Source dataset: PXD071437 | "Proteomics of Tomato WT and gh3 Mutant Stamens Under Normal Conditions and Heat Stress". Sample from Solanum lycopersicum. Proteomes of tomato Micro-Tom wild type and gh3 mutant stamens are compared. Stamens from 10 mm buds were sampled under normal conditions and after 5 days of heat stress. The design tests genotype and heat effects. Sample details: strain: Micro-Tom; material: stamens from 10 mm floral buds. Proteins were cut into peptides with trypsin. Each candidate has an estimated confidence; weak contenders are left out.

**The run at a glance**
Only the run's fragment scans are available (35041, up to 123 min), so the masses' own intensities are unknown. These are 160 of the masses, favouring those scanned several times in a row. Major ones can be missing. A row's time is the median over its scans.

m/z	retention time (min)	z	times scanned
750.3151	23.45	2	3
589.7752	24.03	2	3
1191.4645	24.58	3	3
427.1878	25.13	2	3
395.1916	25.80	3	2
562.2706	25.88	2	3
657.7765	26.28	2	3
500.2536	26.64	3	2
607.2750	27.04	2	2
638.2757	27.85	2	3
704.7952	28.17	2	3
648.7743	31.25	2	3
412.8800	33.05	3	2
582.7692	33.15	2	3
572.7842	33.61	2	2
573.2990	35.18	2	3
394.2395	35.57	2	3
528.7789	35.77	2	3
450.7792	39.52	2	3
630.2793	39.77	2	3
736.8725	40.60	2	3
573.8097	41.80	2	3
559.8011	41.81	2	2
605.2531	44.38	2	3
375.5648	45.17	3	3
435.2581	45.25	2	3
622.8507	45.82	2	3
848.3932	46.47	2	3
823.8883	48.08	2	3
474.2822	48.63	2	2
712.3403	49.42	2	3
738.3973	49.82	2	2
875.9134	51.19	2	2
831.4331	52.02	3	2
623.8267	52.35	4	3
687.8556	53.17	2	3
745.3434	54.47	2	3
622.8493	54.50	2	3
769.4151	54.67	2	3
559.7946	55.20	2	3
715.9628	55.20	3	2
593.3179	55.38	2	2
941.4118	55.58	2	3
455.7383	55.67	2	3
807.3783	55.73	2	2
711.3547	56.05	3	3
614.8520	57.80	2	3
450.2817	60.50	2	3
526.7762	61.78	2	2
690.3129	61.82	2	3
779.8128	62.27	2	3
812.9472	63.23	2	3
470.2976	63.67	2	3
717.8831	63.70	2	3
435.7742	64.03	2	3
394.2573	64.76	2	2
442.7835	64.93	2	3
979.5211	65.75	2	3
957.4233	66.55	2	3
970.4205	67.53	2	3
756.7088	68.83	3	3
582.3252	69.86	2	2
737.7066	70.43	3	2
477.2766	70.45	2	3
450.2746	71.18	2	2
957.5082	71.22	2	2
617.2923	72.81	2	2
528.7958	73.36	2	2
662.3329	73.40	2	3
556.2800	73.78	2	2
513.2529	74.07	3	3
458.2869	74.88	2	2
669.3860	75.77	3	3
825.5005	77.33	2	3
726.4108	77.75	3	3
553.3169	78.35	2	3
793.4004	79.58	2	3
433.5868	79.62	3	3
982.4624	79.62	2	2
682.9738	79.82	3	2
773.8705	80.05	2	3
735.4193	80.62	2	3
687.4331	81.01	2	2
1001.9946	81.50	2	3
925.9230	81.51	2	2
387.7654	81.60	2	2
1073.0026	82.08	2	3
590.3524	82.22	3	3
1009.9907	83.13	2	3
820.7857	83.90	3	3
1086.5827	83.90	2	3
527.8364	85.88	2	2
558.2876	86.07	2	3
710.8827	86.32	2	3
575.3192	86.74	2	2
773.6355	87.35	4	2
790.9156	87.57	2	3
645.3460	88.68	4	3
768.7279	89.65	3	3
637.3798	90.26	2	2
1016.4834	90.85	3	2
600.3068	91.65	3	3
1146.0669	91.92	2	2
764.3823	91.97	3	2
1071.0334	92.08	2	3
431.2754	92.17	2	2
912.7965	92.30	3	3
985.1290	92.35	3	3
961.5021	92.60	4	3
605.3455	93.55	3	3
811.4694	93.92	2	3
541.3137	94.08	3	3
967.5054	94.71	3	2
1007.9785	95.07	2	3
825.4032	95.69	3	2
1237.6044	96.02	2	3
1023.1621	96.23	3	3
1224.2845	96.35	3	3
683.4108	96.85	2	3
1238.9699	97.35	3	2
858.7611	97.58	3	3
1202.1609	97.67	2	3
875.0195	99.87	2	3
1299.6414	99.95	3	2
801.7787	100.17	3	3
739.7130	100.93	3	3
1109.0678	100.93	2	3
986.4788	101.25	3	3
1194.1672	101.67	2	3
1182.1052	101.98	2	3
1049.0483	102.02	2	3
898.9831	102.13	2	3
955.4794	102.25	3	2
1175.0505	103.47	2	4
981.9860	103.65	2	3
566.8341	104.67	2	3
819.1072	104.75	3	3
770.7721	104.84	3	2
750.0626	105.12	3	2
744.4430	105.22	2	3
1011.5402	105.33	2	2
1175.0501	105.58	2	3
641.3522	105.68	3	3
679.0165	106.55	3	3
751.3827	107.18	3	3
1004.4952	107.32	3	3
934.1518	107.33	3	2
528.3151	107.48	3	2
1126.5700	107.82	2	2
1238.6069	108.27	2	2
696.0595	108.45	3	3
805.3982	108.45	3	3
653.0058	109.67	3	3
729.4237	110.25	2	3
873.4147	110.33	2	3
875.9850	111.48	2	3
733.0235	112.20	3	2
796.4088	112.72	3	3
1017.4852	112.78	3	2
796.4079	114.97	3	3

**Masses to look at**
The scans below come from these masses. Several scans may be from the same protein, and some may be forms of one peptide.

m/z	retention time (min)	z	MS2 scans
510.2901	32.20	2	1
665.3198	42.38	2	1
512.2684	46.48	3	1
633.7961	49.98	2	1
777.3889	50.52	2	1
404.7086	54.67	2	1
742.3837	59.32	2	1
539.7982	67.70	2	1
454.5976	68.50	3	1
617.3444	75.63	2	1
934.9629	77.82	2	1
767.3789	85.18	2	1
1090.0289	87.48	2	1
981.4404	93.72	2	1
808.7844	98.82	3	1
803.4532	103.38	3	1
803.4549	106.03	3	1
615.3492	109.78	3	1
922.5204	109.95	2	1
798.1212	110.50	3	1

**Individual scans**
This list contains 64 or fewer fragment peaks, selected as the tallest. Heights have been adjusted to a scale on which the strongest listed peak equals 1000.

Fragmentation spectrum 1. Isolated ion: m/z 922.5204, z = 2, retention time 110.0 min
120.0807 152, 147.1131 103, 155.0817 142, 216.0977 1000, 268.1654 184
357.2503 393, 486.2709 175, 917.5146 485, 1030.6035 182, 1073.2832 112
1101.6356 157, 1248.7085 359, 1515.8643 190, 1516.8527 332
What each peak is:
m/z 216.0977: b2+
m/z 917.5146: y9+
m/z 357.2503: y3+
m/z 1248.7085: y12+
m/z 1515.8643: y15+
m/z 268.1654: IPG internal
m/z 1030.6035: y10+
m/z 486.2709: PGIFA internal
m/z 1101.6356: y11+
m/z 120.0807: Imm-F
m/z 155.0817: PG internal
m/z 147.1131: y1+
Top hit: TNIPGIFAIGDVAAFPLK
Match probability: 90%

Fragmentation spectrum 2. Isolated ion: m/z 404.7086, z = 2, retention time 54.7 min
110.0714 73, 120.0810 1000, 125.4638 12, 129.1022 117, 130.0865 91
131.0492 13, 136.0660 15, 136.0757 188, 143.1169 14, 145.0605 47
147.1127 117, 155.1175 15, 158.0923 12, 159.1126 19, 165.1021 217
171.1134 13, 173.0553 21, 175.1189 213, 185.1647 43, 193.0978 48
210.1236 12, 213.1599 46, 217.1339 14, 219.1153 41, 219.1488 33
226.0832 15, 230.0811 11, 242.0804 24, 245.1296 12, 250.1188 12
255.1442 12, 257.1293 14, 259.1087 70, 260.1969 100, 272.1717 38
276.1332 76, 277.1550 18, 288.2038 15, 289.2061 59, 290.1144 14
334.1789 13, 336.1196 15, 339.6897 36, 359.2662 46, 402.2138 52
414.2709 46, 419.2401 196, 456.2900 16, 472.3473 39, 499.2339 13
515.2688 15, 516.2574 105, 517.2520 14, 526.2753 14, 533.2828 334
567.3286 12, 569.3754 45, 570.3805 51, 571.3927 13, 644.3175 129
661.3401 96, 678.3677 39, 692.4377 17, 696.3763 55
What each peak is: none
Top hit: no reliable match

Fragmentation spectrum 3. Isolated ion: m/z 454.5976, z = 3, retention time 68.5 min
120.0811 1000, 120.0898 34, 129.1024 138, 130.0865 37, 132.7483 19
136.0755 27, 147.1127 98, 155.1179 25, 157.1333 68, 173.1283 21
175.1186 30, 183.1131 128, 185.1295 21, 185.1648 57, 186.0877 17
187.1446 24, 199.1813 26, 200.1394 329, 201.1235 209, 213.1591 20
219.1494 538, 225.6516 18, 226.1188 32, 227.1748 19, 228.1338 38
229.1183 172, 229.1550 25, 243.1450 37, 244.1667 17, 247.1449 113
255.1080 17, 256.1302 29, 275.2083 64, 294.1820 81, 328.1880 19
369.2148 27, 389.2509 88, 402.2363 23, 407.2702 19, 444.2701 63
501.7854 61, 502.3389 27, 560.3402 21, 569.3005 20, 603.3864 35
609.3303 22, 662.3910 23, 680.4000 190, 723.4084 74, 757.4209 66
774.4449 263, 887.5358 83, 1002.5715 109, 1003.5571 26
What each peak is:
m/z 120.0811: Imm-F
m/z 219.1494: a2+
m/z 200.1394: LN-CO internal
m/z 774.4449: y7+
m/z 201.1235: LD-CO internal
m/z 229.1183: LD internal
m/z 129.1024: y1-H2O+
m/z 247.1449: b2+
m/z 1002.5715: y9+
m/z 147.1127: y1+
m/z 389.2509: y3+
m/z 887.5358: y8+
m/z 757.4209: y7-NH3+
m/z 275.2083: y2+
m/z 444.2701: y8++
m/z 501.7854: y9++
m/z 185.1648: VL-CO internal
m/z 228.1338: LN internal
m/z 130.0865: y1-NH3+
m/z 243.1450: NK internal
m/z 603.3864: y5+
m/z 502.3389: y4+
m/z 213.1591: VL internal
m/z 328.1880: VLD internal
Top hit: FVLDIGNTLNKK
Match probability: 99%

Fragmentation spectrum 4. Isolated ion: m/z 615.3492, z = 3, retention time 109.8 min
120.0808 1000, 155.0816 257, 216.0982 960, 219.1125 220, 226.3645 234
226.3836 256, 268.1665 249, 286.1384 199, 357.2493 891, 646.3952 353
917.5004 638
The same neutral mass as scan 1, in a different charge state and at about the same time. Recurring here: scan 1's b2+, y3+ and y9+.
What each peak is:
m/z 120.0808: Imm-F
m/z 216.0982: b2+
m/z 357.2493: y3+
m/z 917.5004: y9+
m/z 646.3952: y6+
m/z 155.0816: PG internal
m/z 268.1665: IPG internal
m/z 219.1125: FA internal
m/z 286.1384: IGD internal
Top hit: TNIPGIFAIGDVAAFPLK
Match probability: 60%

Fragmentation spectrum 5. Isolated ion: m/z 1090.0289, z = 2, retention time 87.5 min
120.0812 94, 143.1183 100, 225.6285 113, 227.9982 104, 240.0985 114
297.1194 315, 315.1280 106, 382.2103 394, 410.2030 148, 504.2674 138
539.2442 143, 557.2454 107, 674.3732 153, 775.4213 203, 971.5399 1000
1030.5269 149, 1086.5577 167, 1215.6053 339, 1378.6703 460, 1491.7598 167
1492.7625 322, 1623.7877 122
What each peak is:
m/z 971.5399: y9+
m/z 1378.6703: y12+
m/z 1215.6053: y11+
m/z 297.1194: b3-H2O+
m/z 775.4213: y7+
m/z 1086.5577: y10+
m/z 1491.7598: y13+
m/z 674.3732: y6+
m/z 410.2030: b4-H2O+
m/z 539.2442: b5-H2O+
m/z 504.2674: y4+
m/z 240.0985: b2-H2O+
m/z 315.1280: b3+
Top hit: EQGIEMLYEDPVTGIDIEK
Match probability: 99%

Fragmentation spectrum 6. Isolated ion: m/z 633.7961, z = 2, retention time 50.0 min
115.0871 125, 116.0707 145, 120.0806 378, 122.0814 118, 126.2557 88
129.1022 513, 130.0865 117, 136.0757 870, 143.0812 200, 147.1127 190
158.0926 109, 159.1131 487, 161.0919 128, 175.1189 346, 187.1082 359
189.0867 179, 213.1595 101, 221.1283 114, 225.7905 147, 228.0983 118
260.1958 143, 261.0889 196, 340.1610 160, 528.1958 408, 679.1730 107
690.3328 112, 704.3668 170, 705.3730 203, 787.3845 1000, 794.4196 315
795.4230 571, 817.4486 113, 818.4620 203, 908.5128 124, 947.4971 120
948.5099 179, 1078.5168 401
What each peak is:
m/z 787.3845: y7+
m/z 129.1022: y1-H2O+
m/z 528.1958: PGEED internal
m/z 1078.5168: y10+
m/z 120.0806: Imm-F
m/z 147.1127: y1+
m/z 189.0867: b2+
m/z 260.1958: y2+
m/z 161.0919: a2+
m/z 228.0983: b3-H2O+
m/z 130.0865: y1-NH3+
m/z 690.3328: y6+
Top hit: STGSFPGEEDLK
Match probability: 90%

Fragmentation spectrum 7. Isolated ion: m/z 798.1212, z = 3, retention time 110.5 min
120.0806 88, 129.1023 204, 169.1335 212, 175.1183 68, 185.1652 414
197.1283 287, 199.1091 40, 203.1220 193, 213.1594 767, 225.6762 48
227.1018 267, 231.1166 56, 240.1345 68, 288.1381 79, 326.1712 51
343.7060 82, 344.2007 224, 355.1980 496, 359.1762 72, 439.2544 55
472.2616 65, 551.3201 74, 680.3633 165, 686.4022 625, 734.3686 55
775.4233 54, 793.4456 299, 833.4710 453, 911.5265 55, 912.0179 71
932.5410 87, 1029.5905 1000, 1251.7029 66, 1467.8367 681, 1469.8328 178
What each peak is:
m/z 1029.5905: y9+
m/z 213.1594: b2+
m/z 1467.8367: y13+
m/z 686.4022: y6+
m/z 355.1980: PEK internal
m/z 833.4710: y7+
m/z 185.1652: a2+
m/z 197.1283: PV internal
m/z 227.1018: PE internal
m/z 344.2007: b3+
m/z 169.1335: PV-CO internal
m/z 203.1220: VM-CO internal
m/z 680.3633: PEKPVE internal
m/z 120.0806: Imm-F
m/z 932.5410: y8+
m/z 343.7060: y6++
m/z 288.1381: MVG internal
m/z 551.3201: PEKPV internal
m/z 359.1762: MVGA internal
m/z 175.1183: y1+
m/z 231.1166: VM internal
m/z 439.2544: PVEL internal
m/z 911.5265: y16++
m/z 326.1712: PVE internal
m/z 199.1091: PE-CO internal
Top hit: LVMVGAPEKPVELPVFPLLMGR
Match probability: 90%

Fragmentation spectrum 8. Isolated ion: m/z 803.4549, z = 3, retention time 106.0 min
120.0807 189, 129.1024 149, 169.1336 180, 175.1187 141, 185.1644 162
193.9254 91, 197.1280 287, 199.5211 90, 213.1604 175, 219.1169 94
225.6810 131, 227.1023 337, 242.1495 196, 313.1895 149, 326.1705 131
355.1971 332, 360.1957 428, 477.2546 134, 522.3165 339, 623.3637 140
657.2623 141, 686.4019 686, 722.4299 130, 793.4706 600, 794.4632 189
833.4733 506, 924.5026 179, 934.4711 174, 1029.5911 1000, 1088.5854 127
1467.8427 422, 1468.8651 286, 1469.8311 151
Compared with scan 7, this peptide measures about 16.00 Da heavier. The peaks in common include scan 7's b2+, y1+, y6+, y7+, y9+ and y13+. Moved by the same mass: scan 7's b3+ to 360.1957.
What each peak is:
m/z 1029.5911: y9+
m/z 686.4019: y6+
m/z 833.4733: y7+
m/z 360.1957: b3+
m/z 1467.8427: y13+
m/z 227.1023: PE internal
m/z 355.1971: PEK internal
m/z 197.1280: PV internal
m/z 120.0807: Imm-F
m/z 169.1336: PV-CO internal
m/z 213.1604: b2+
m/z 185.1644: a2+
m/z 175.1187: y1+
m/z 326.1705: PVE internal
Top hit: LVM[+15.9949]VGAPEKPVELPVFPLLMGR
Match probability: 90%

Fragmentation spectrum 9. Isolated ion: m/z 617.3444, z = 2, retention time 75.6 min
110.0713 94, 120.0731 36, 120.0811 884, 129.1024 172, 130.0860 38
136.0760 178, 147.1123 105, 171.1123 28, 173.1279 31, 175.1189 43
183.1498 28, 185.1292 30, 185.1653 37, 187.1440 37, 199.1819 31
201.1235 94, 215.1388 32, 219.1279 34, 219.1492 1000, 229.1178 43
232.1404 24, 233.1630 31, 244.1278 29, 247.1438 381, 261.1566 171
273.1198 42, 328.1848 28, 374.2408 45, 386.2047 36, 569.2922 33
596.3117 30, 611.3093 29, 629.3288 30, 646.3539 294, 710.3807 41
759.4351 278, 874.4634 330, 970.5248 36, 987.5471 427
Compared with scan 3, the neutral mass is about 128.10 Da lighter. Shared peaks include that scan's b2+ and y1+. Moved by the same mass: scan 3's y3+ to 261.1566 (y2+ here), y4+ to 374.2408 (y3+ here), y7+ to 646.3539 (y6+ here), y8+ to 759.4351 (y7+ here), y9+ to 874.4634 (y8+ here).
What each peak is:
m/z 219.1492: a2+
m/z 120.0811: Imm-F
m/z 987.5471: y9+
m/z 247.1438: b2+
m/z 874.4634: y8+
m/z 646.3539: y6+
m/z 759.4351: y7+
m/z 129.1024: y1-H2O+
m/z 261.1566: y2+
m/z 147.1123: y1+
m/z 201.1235: LD-CO internal
m/z 374.2408: y3+
m/z 229.1178: LD internal
m/z 273.1198: GNT internal
m/z 130.0860: y1-NH3+
m/z 187.1440: TL-CO internal
m/z 970.5248: y9-NH3+
m/z 386.2047: IGNT internal
m/z 215.1388: TL internal
m/z 629.3288: y6-NH3+
m/z 244.1278: y2-NH3+
m/z 328.1848: VLD internal
m/z 171.1123: IG internal
Top hit: FVLDIGNTLNK
Match probability: 99%

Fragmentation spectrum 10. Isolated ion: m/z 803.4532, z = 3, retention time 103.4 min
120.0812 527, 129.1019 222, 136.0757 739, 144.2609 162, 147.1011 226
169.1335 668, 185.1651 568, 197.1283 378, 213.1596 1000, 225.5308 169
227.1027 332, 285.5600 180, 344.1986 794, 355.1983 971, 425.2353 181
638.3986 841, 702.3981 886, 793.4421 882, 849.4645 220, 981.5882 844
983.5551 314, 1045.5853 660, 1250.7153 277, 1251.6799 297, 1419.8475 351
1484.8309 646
Against scan 7, this peptide measures about 16.00 Da heavier. The peaks in common include that scan's b2+ and b3+. Shifted by that mass: that scan's y6+ to 702.3981, y7+ to 849.4645, y9+ to 1045.5853.
What each peak is:
m/z 213.1596: b2+
m/z 355.1983: PEK internal
m/z 702.3981: y6+
m/z 981.5882: y9-CH4SO+
m/z 638.3986: y6-CH4SO+
m/z 344.1986: b3+
m/z 1045.5853: y9+
m/z 185.1651: a2+
m/z 120.0812: Imm-F
m/z 849.4645: y7+
m/z 425.2353: y7++
Top hit: LVMVGAPEKPVELPVFPLLM[+15.9949]GR
Match probability: 90%

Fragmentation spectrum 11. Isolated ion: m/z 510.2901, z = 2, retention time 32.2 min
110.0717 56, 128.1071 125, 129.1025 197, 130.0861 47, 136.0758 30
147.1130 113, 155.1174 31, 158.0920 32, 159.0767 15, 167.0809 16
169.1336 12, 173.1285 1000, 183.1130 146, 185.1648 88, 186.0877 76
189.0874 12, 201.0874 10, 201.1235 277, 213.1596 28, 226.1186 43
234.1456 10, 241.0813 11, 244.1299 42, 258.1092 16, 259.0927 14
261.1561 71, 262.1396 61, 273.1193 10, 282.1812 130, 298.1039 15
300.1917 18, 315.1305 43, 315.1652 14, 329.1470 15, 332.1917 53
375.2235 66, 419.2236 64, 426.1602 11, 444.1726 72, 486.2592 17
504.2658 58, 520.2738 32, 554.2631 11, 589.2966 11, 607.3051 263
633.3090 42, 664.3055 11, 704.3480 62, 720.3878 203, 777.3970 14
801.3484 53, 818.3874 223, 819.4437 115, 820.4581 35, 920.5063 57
What each peak is:
m/z 173.1285: a2+
m/z 201.1235: b2+
m/z 607.3051: y6+
m/z 720.3878: y7+
m/z 129.1025: y1-H2O+
m/z 183.1130: b2-H2O+
m/z 282.1812: b3-H2O+
m/z 147.1130: y1+
m/z 185.1648: VI-CO internal
m/z 186.0877: AN internal
m/z 261.1561: y2+
m/z 419.2236: y4+
m/z 920.5063: y9+
m/z 332.1917: y3+
m/z 130.0861: y1-NH3+
m/z 244.1299: y2-NH3+
m/z 158.0920: AN-CO internal
m/z 520.2738: y5+
m/z 213.1596: VI internal
m/z 300.1917: b3+
m/z 159.0767: SA internal
m/z 315.1652: y3-NH3+
m/z 189.0874: ST internal
m/z 589.2966: y6-H2O+
m/z 273.1193: SAN internal
Top hit: VTVISTSANK
Match probability: 99%

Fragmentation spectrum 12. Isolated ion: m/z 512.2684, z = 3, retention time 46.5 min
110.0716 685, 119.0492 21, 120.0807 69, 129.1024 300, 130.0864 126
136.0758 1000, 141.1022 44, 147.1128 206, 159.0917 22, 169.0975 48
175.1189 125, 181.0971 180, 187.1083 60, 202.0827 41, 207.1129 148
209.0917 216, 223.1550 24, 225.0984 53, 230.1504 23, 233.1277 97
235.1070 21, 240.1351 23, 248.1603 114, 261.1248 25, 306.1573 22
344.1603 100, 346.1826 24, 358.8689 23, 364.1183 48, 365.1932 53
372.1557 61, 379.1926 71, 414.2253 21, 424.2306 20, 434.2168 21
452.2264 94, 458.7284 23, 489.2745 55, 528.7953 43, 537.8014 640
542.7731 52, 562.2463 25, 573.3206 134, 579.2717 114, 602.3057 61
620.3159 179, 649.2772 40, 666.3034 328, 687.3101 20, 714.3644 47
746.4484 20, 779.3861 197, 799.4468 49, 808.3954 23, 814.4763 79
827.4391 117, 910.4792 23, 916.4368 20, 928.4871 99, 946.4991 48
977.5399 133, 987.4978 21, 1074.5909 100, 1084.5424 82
What each peak is:
m/z 136.0758: Imm-Y
m/z 537.8014: y9++
m/z 129.1024: y1-H2O+
m/z 209.0917: b2-H2O+
m/z 147.1128: y1+
m/z 207.1129: YA-CO internal
m/z 573.3206: y10++
m/z 977.5399: y8+
m/z 130.0864: y1-NH3+
m/z 248.1603: y2+
m/z 579.2717: b10-NH3++
m/z 1074.5909: y9+
m/z 233.1277: PY-CO internal
m/z 814.4763: y7+
m/z 372.1557: b3-H2O+
m/z 489.2745: y8++
m/z 169.0975: AP internal
m/z 141.1022: AP-CO internal
m/z 528.7953: y9-H2O++
m/z 261.1248: PY internal
m/z 230.1504: y2-H2O+
m/z 235.1070: YA internal
Top hit: EPYAPYERPALTK
Match probability: 99%

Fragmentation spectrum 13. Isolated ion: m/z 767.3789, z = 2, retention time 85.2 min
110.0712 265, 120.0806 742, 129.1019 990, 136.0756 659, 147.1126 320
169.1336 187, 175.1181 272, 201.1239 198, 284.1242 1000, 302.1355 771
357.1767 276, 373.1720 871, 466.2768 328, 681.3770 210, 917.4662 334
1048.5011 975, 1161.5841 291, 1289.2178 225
What each peak is:
m/z 284.1242: b3-H2O+
m/z 129.1019: y1-H2O+
m/z 1048.5011: y9+
m/z 373.1720: b4+
m/z 302.1355: b3+
m/z 917.4662: y8+
m/z 147.1126: y1+
m/z 1161.5841: y10+
m/z 357.1767: LQD internal
Top hit: DSVAIMDELQDIGK
Match probability: 90%

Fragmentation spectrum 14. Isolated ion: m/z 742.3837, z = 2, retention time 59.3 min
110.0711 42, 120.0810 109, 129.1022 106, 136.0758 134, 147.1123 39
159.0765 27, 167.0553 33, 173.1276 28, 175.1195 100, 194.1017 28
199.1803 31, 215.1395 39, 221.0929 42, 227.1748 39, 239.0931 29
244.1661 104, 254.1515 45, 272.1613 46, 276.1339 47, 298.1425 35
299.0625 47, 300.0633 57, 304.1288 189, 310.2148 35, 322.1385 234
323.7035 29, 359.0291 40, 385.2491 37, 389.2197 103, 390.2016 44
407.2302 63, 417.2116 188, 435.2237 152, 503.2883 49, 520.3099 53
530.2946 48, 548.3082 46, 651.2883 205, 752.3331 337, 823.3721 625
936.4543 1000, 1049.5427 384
What each peak is:
m/z 936.4543: y9+
m/z 823.3721: y8+
m/z 1049.5427: y10+
m/z 752.3331: y7+
m/z 322.1385: b3+
m/z 651.2883: y6+
m/z 304.1288: b3-H2O+
m/z 417.2116: b4-H2O+
m/z 435.2237: b4+
m/z 136.0758: Imm-Y
m/z 175.1195: y1+
m/z 407.2302: a4+
m/z 520.3099: a5+
m/z 530.2946: b5-H2O+
m/z 548.3082: b5+
m/z 272.1613: GTL internal
m/z 254.1515: GTL-H2O internal
m/z 221.0929: b2+
m/z 227.1748: LI internal
m/z 215.1395: TL internal
m/z 199.1803: LI-CO internal
m/z 159.0765: GT internal
Top hit: YGTLIIATGC[+57.0215]TASR
Match probability: 99%

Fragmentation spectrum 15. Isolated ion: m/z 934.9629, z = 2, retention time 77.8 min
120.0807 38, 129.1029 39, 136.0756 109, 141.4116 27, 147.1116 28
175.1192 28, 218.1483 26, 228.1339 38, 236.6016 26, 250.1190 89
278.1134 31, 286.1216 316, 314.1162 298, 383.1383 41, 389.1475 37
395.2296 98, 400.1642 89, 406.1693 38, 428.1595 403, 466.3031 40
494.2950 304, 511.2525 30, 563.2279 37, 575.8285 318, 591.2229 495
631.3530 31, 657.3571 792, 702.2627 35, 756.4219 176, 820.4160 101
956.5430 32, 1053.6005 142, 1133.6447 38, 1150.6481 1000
What each peak is: none
Top hit: no reliable match

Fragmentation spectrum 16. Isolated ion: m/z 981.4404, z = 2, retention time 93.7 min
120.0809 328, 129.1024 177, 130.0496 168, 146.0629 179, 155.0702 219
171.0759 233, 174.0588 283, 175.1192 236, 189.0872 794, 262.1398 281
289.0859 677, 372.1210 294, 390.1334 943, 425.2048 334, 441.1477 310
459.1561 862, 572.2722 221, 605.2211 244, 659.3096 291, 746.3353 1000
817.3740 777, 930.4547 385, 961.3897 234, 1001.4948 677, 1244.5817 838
What each peak is: none
Top hit: unidentified

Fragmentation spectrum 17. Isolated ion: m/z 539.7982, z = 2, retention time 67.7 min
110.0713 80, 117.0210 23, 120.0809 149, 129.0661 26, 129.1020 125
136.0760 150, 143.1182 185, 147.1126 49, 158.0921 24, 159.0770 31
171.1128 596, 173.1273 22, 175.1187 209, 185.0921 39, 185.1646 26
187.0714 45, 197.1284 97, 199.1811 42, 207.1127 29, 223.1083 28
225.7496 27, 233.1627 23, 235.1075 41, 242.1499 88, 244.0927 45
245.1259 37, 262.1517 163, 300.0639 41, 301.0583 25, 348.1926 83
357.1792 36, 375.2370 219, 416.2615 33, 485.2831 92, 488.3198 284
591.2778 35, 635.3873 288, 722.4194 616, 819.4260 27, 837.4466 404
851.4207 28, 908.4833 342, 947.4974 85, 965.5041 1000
What each peak is:
m/z 965.5041: y9+
m/z 722.4194: y6+
m/z 171.1128: b2+
m/z 837.4466: y7+
m/z 908.4833: y8+
m/z 635.3873: y5+
m/z 488.3198: y4+
m/z 375.2370: y3+
m/z 175.1187: y1+
m/z 143.1182: a2+
m/z 262.1517: y2+
m/z 120.0809: Imm-F
m/z 242.1499: b3+
m/z 947.4974: y9-H2O+
m/z 348.1926: SFL internal
m/z 187.0714: AD internal
m/z 244.0927: GAD internal
m/z 235.1075: SF internal
m/z 245.1259: y2-NH3+
m/z 357.1792: b4+
m/z 591.2778: b6+
m/z 159.0770: AD-CO internal
m/z 207.1127: SF-CO internal
m/z 129.0661: GA internal
m/z 158.0921: y1-NH3+
Top hit: LGADSFLISR
Match probability: 99%

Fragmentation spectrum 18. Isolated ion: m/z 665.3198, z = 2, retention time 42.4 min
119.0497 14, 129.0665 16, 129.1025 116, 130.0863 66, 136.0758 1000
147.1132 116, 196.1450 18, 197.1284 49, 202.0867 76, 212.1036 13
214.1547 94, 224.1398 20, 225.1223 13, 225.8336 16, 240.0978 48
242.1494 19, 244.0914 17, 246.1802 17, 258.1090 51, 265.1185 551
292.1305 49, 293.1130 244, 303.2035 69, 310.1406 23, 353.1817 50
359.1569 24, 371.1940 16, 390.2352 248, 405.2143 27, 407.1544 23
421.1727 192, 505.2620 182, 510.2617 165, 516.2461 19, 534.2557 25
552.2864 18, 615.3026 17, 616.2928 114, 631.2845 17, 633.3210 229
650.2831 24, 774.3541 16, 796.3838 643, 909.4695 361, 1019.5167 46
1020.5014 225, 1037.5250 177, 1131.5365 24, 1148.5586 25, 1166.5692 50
What each peak is:
m/z 136.0758: Imm-Y
m/z 796.3838: y7+
m/z 265.1185: a2+
m/z 909.4695: y8+
m/z 390.2352: y4+
m/z 293.1130: b2+
m/z 633.3210: y6+
m/z 1020.5014: y9-NH3+
m/z 421.1727: b3+
m/z 505.2620: y5+
m/z 1037.5250: y9+
m/z 510.2617: y9-H2O++
m/z 129.1025: y1-H2O+
m/z 147.1132: y1+
m/z 616.2928: y6-NH3+
m/z 214.1547: QL-CO internal
m/z 303.2035: y3+
m/z 130.0863: y1-NH3+
m/z 258.1090: EQ internal
m/z 353.1817: EQL-H2O internal
m/z 1166.5692: y10+
m/z 292.1305: YQ internal
m/z 240.0978: EQ-H2O internal
m/z 1019.5167: y9-H2O+
m/z 405.2143: QLY internal
m/z 534.2557: b4+
m/z 1148.5586: y10-H2O+
m/z 359.1569: DSGV internal
m/z 407.1544: YQD internal
m/z 516.2461: b4-H2O+
m/z 242.1494: QL internal
m/z 244.0914: QD internal
m/z 246.1802: y2+
m/z 371.1940: EQL internal
Top hit: YEQLYQDSGVK
Match probability: 99%

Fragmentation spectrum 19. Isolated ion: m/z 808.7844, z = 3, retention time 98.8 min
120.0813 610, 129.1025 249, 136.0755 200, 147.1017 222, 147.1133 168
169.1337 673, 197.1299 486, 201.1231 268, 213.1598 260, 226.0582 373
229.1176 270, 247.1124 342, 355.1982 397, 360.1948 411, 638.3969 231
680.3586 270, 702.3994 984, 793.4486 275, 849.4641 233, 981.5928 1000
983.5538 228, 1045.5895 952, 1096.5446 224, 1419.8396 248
Compared with scan 8, the neutral mass is about 15.99 Da heavier. The peaks in common include that scan's b2+ and b3+. Moved by the same mass: scan 8's y6+ to 702.3994, y7+ to 849.4641, y9+ to 1045.5895.
What each peak is:
m/z 981.5928: y9-CH4SO+
m/z 702.3994: y6+
m/z 1045.5895: y9+
m/z 120.0813: Imm-F
m/z 360.1948: b3+
m/z 355.1982: PEK internal
m/z 680.3586: PEKPVE internal
m/z 213.1598: b2+
m/z 1419.8396: y13-CH4SO+
m/z 849.4641: y7+
m/z 638.3969: y6-CH4SO+
m/z 983.5538: y18++
Top hit: LVM[+15.9949]VGAPEKPVELPVFPLLM[+15.9949]GR
Match probability: 90%

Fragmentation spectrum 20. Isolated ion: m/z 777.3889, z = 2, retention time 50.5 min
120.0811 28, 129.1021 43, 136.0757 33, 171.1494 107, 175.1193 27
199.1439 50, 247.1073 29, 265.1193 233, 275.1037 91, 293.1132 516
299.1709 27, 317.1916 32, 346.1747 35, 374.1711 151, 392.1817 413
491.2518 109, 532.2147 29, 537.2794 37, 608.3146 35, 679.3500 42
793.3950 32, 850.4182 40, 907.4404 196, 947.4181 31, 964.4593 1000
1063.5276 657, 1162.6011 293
What each peak is:
m/z 964.4593: y11+
m/z 1063.5276: y12+
m/z 293.1132: b2+
m/z 392.1817: b3+
m/z 1162.6011: y13+
m/z 265.1193: a2+
m/z 907.4404: y10+
m/z 374.1711: b3-H2O+
m/z 491.2518: b4+
m/z 171.1494: VV-CO internal
m/z 275.1037: b2-H2O+
m/z 199.1439: VV internal
m/z 679.3500: y7+
m/z 850.4182: y9+
m/z 537.2794: y5+
m/z 608.3146: y6+
m/z 136.0757: Imm-Y
m/z 317.1916: y3+
m/z 793.3950: y8+
m/z 175.1193: y1+
Top hit: EYVVVGGGNAAGYAAR
Match probability: 99%

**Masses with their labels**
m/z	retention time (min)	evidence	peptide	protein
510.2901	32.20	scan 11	VTVISTSANK	Enoyl reductase (ER) domain-containing protein (A0A3Q7IR86)
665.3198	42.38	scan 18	YEQLYQDSGVK	MDHAR
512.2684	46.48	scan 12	EPYAPYERPALTK	MDHAR
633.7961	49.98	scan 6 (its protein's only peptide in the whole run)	STGSFPGEEDLK	Uncharacterized protein (A0A3Q7FNZ8) (rests on one peptide)
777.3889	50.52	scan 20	EYVVVGGGNAAGYAAR	MDHAR
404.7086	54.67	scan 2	unknown	-
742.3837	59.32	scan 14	YGTLIIATGC[+57.0215]TASR	MDHAR
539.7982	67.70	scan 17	LGADSFLISR	Enoyl reductase (ER) domain-containing protein (A0A3Q7IR86)
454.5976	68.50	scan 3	FVLDIGNTLNKK	Enoyl reductase (ER) domain-containing protein (A0A3Q7IR86)
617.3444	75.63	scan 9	FVLDIGNTLNK	Enoyl reductase (ER) domain-containing protein (A0A3Q7IR86)
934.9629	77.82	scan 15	unknown	-
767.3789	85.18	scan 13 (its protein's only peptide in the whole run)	DSVAIMDELQDIGK	Methyltransferase (A0A3Q7GP69) (rests on one peptide)
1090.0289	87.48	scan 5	EQGIEMLYEDPVTGIDIEK	MDHAR
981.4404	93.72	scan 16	unknown	-
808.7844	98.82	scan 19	LVM[+15.9949]VGAPEKPVELPVFPLLM[+15.9949]GR	Enoyl reductase (ER) domain-containing protein (A0A3Q7IR86)
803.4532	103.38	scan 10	LVMVGAPEKPVELPVFPLLM[+15.9949]GR	Enoyl reductase (ER) domain-containing protein (A0A3Q7IR86)
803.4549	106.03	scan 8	LVM[+15.9949]VGAPEKPVELPVFPLLMGR	Enoyl reductase (ER) domain-containing protein (A0A3Q7IR86)
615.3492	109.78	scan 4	TNIPGIFAIGDVAAFPLK (uncertain)	MDHAR, if the peptide is right
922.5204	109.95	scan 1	TNIPGIFAIGDVAAFPLK	MDHAR
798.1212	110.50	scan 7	LVMVGAPEKPVELPVFPLLMGR	Enoyl reductase (ER) domain-containing protein (A0A3Q7IR86)

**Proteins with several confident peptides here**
- Scans 1, 5, 12, 14, 18 and 20: 6 peptides of monodehydroascorbate reductase (NADH) (MDHAR, A0A3Q7HU15). These scans cover residues 62-77, 95-107, 141-159, 172-185, 264-274 and 341-358 of its 491 residues. Scan 4 may belong here too.
- Scans 3, 7, 8, 9, 10, 11, 17 and 19: 5 peptides of Enoyl reductase (ER) domain-containing protein (LOC543602, A0A3Q7IR86). These scans cover residues 209-218, 226-235, 273-294 and 348-359 of its 359 residues.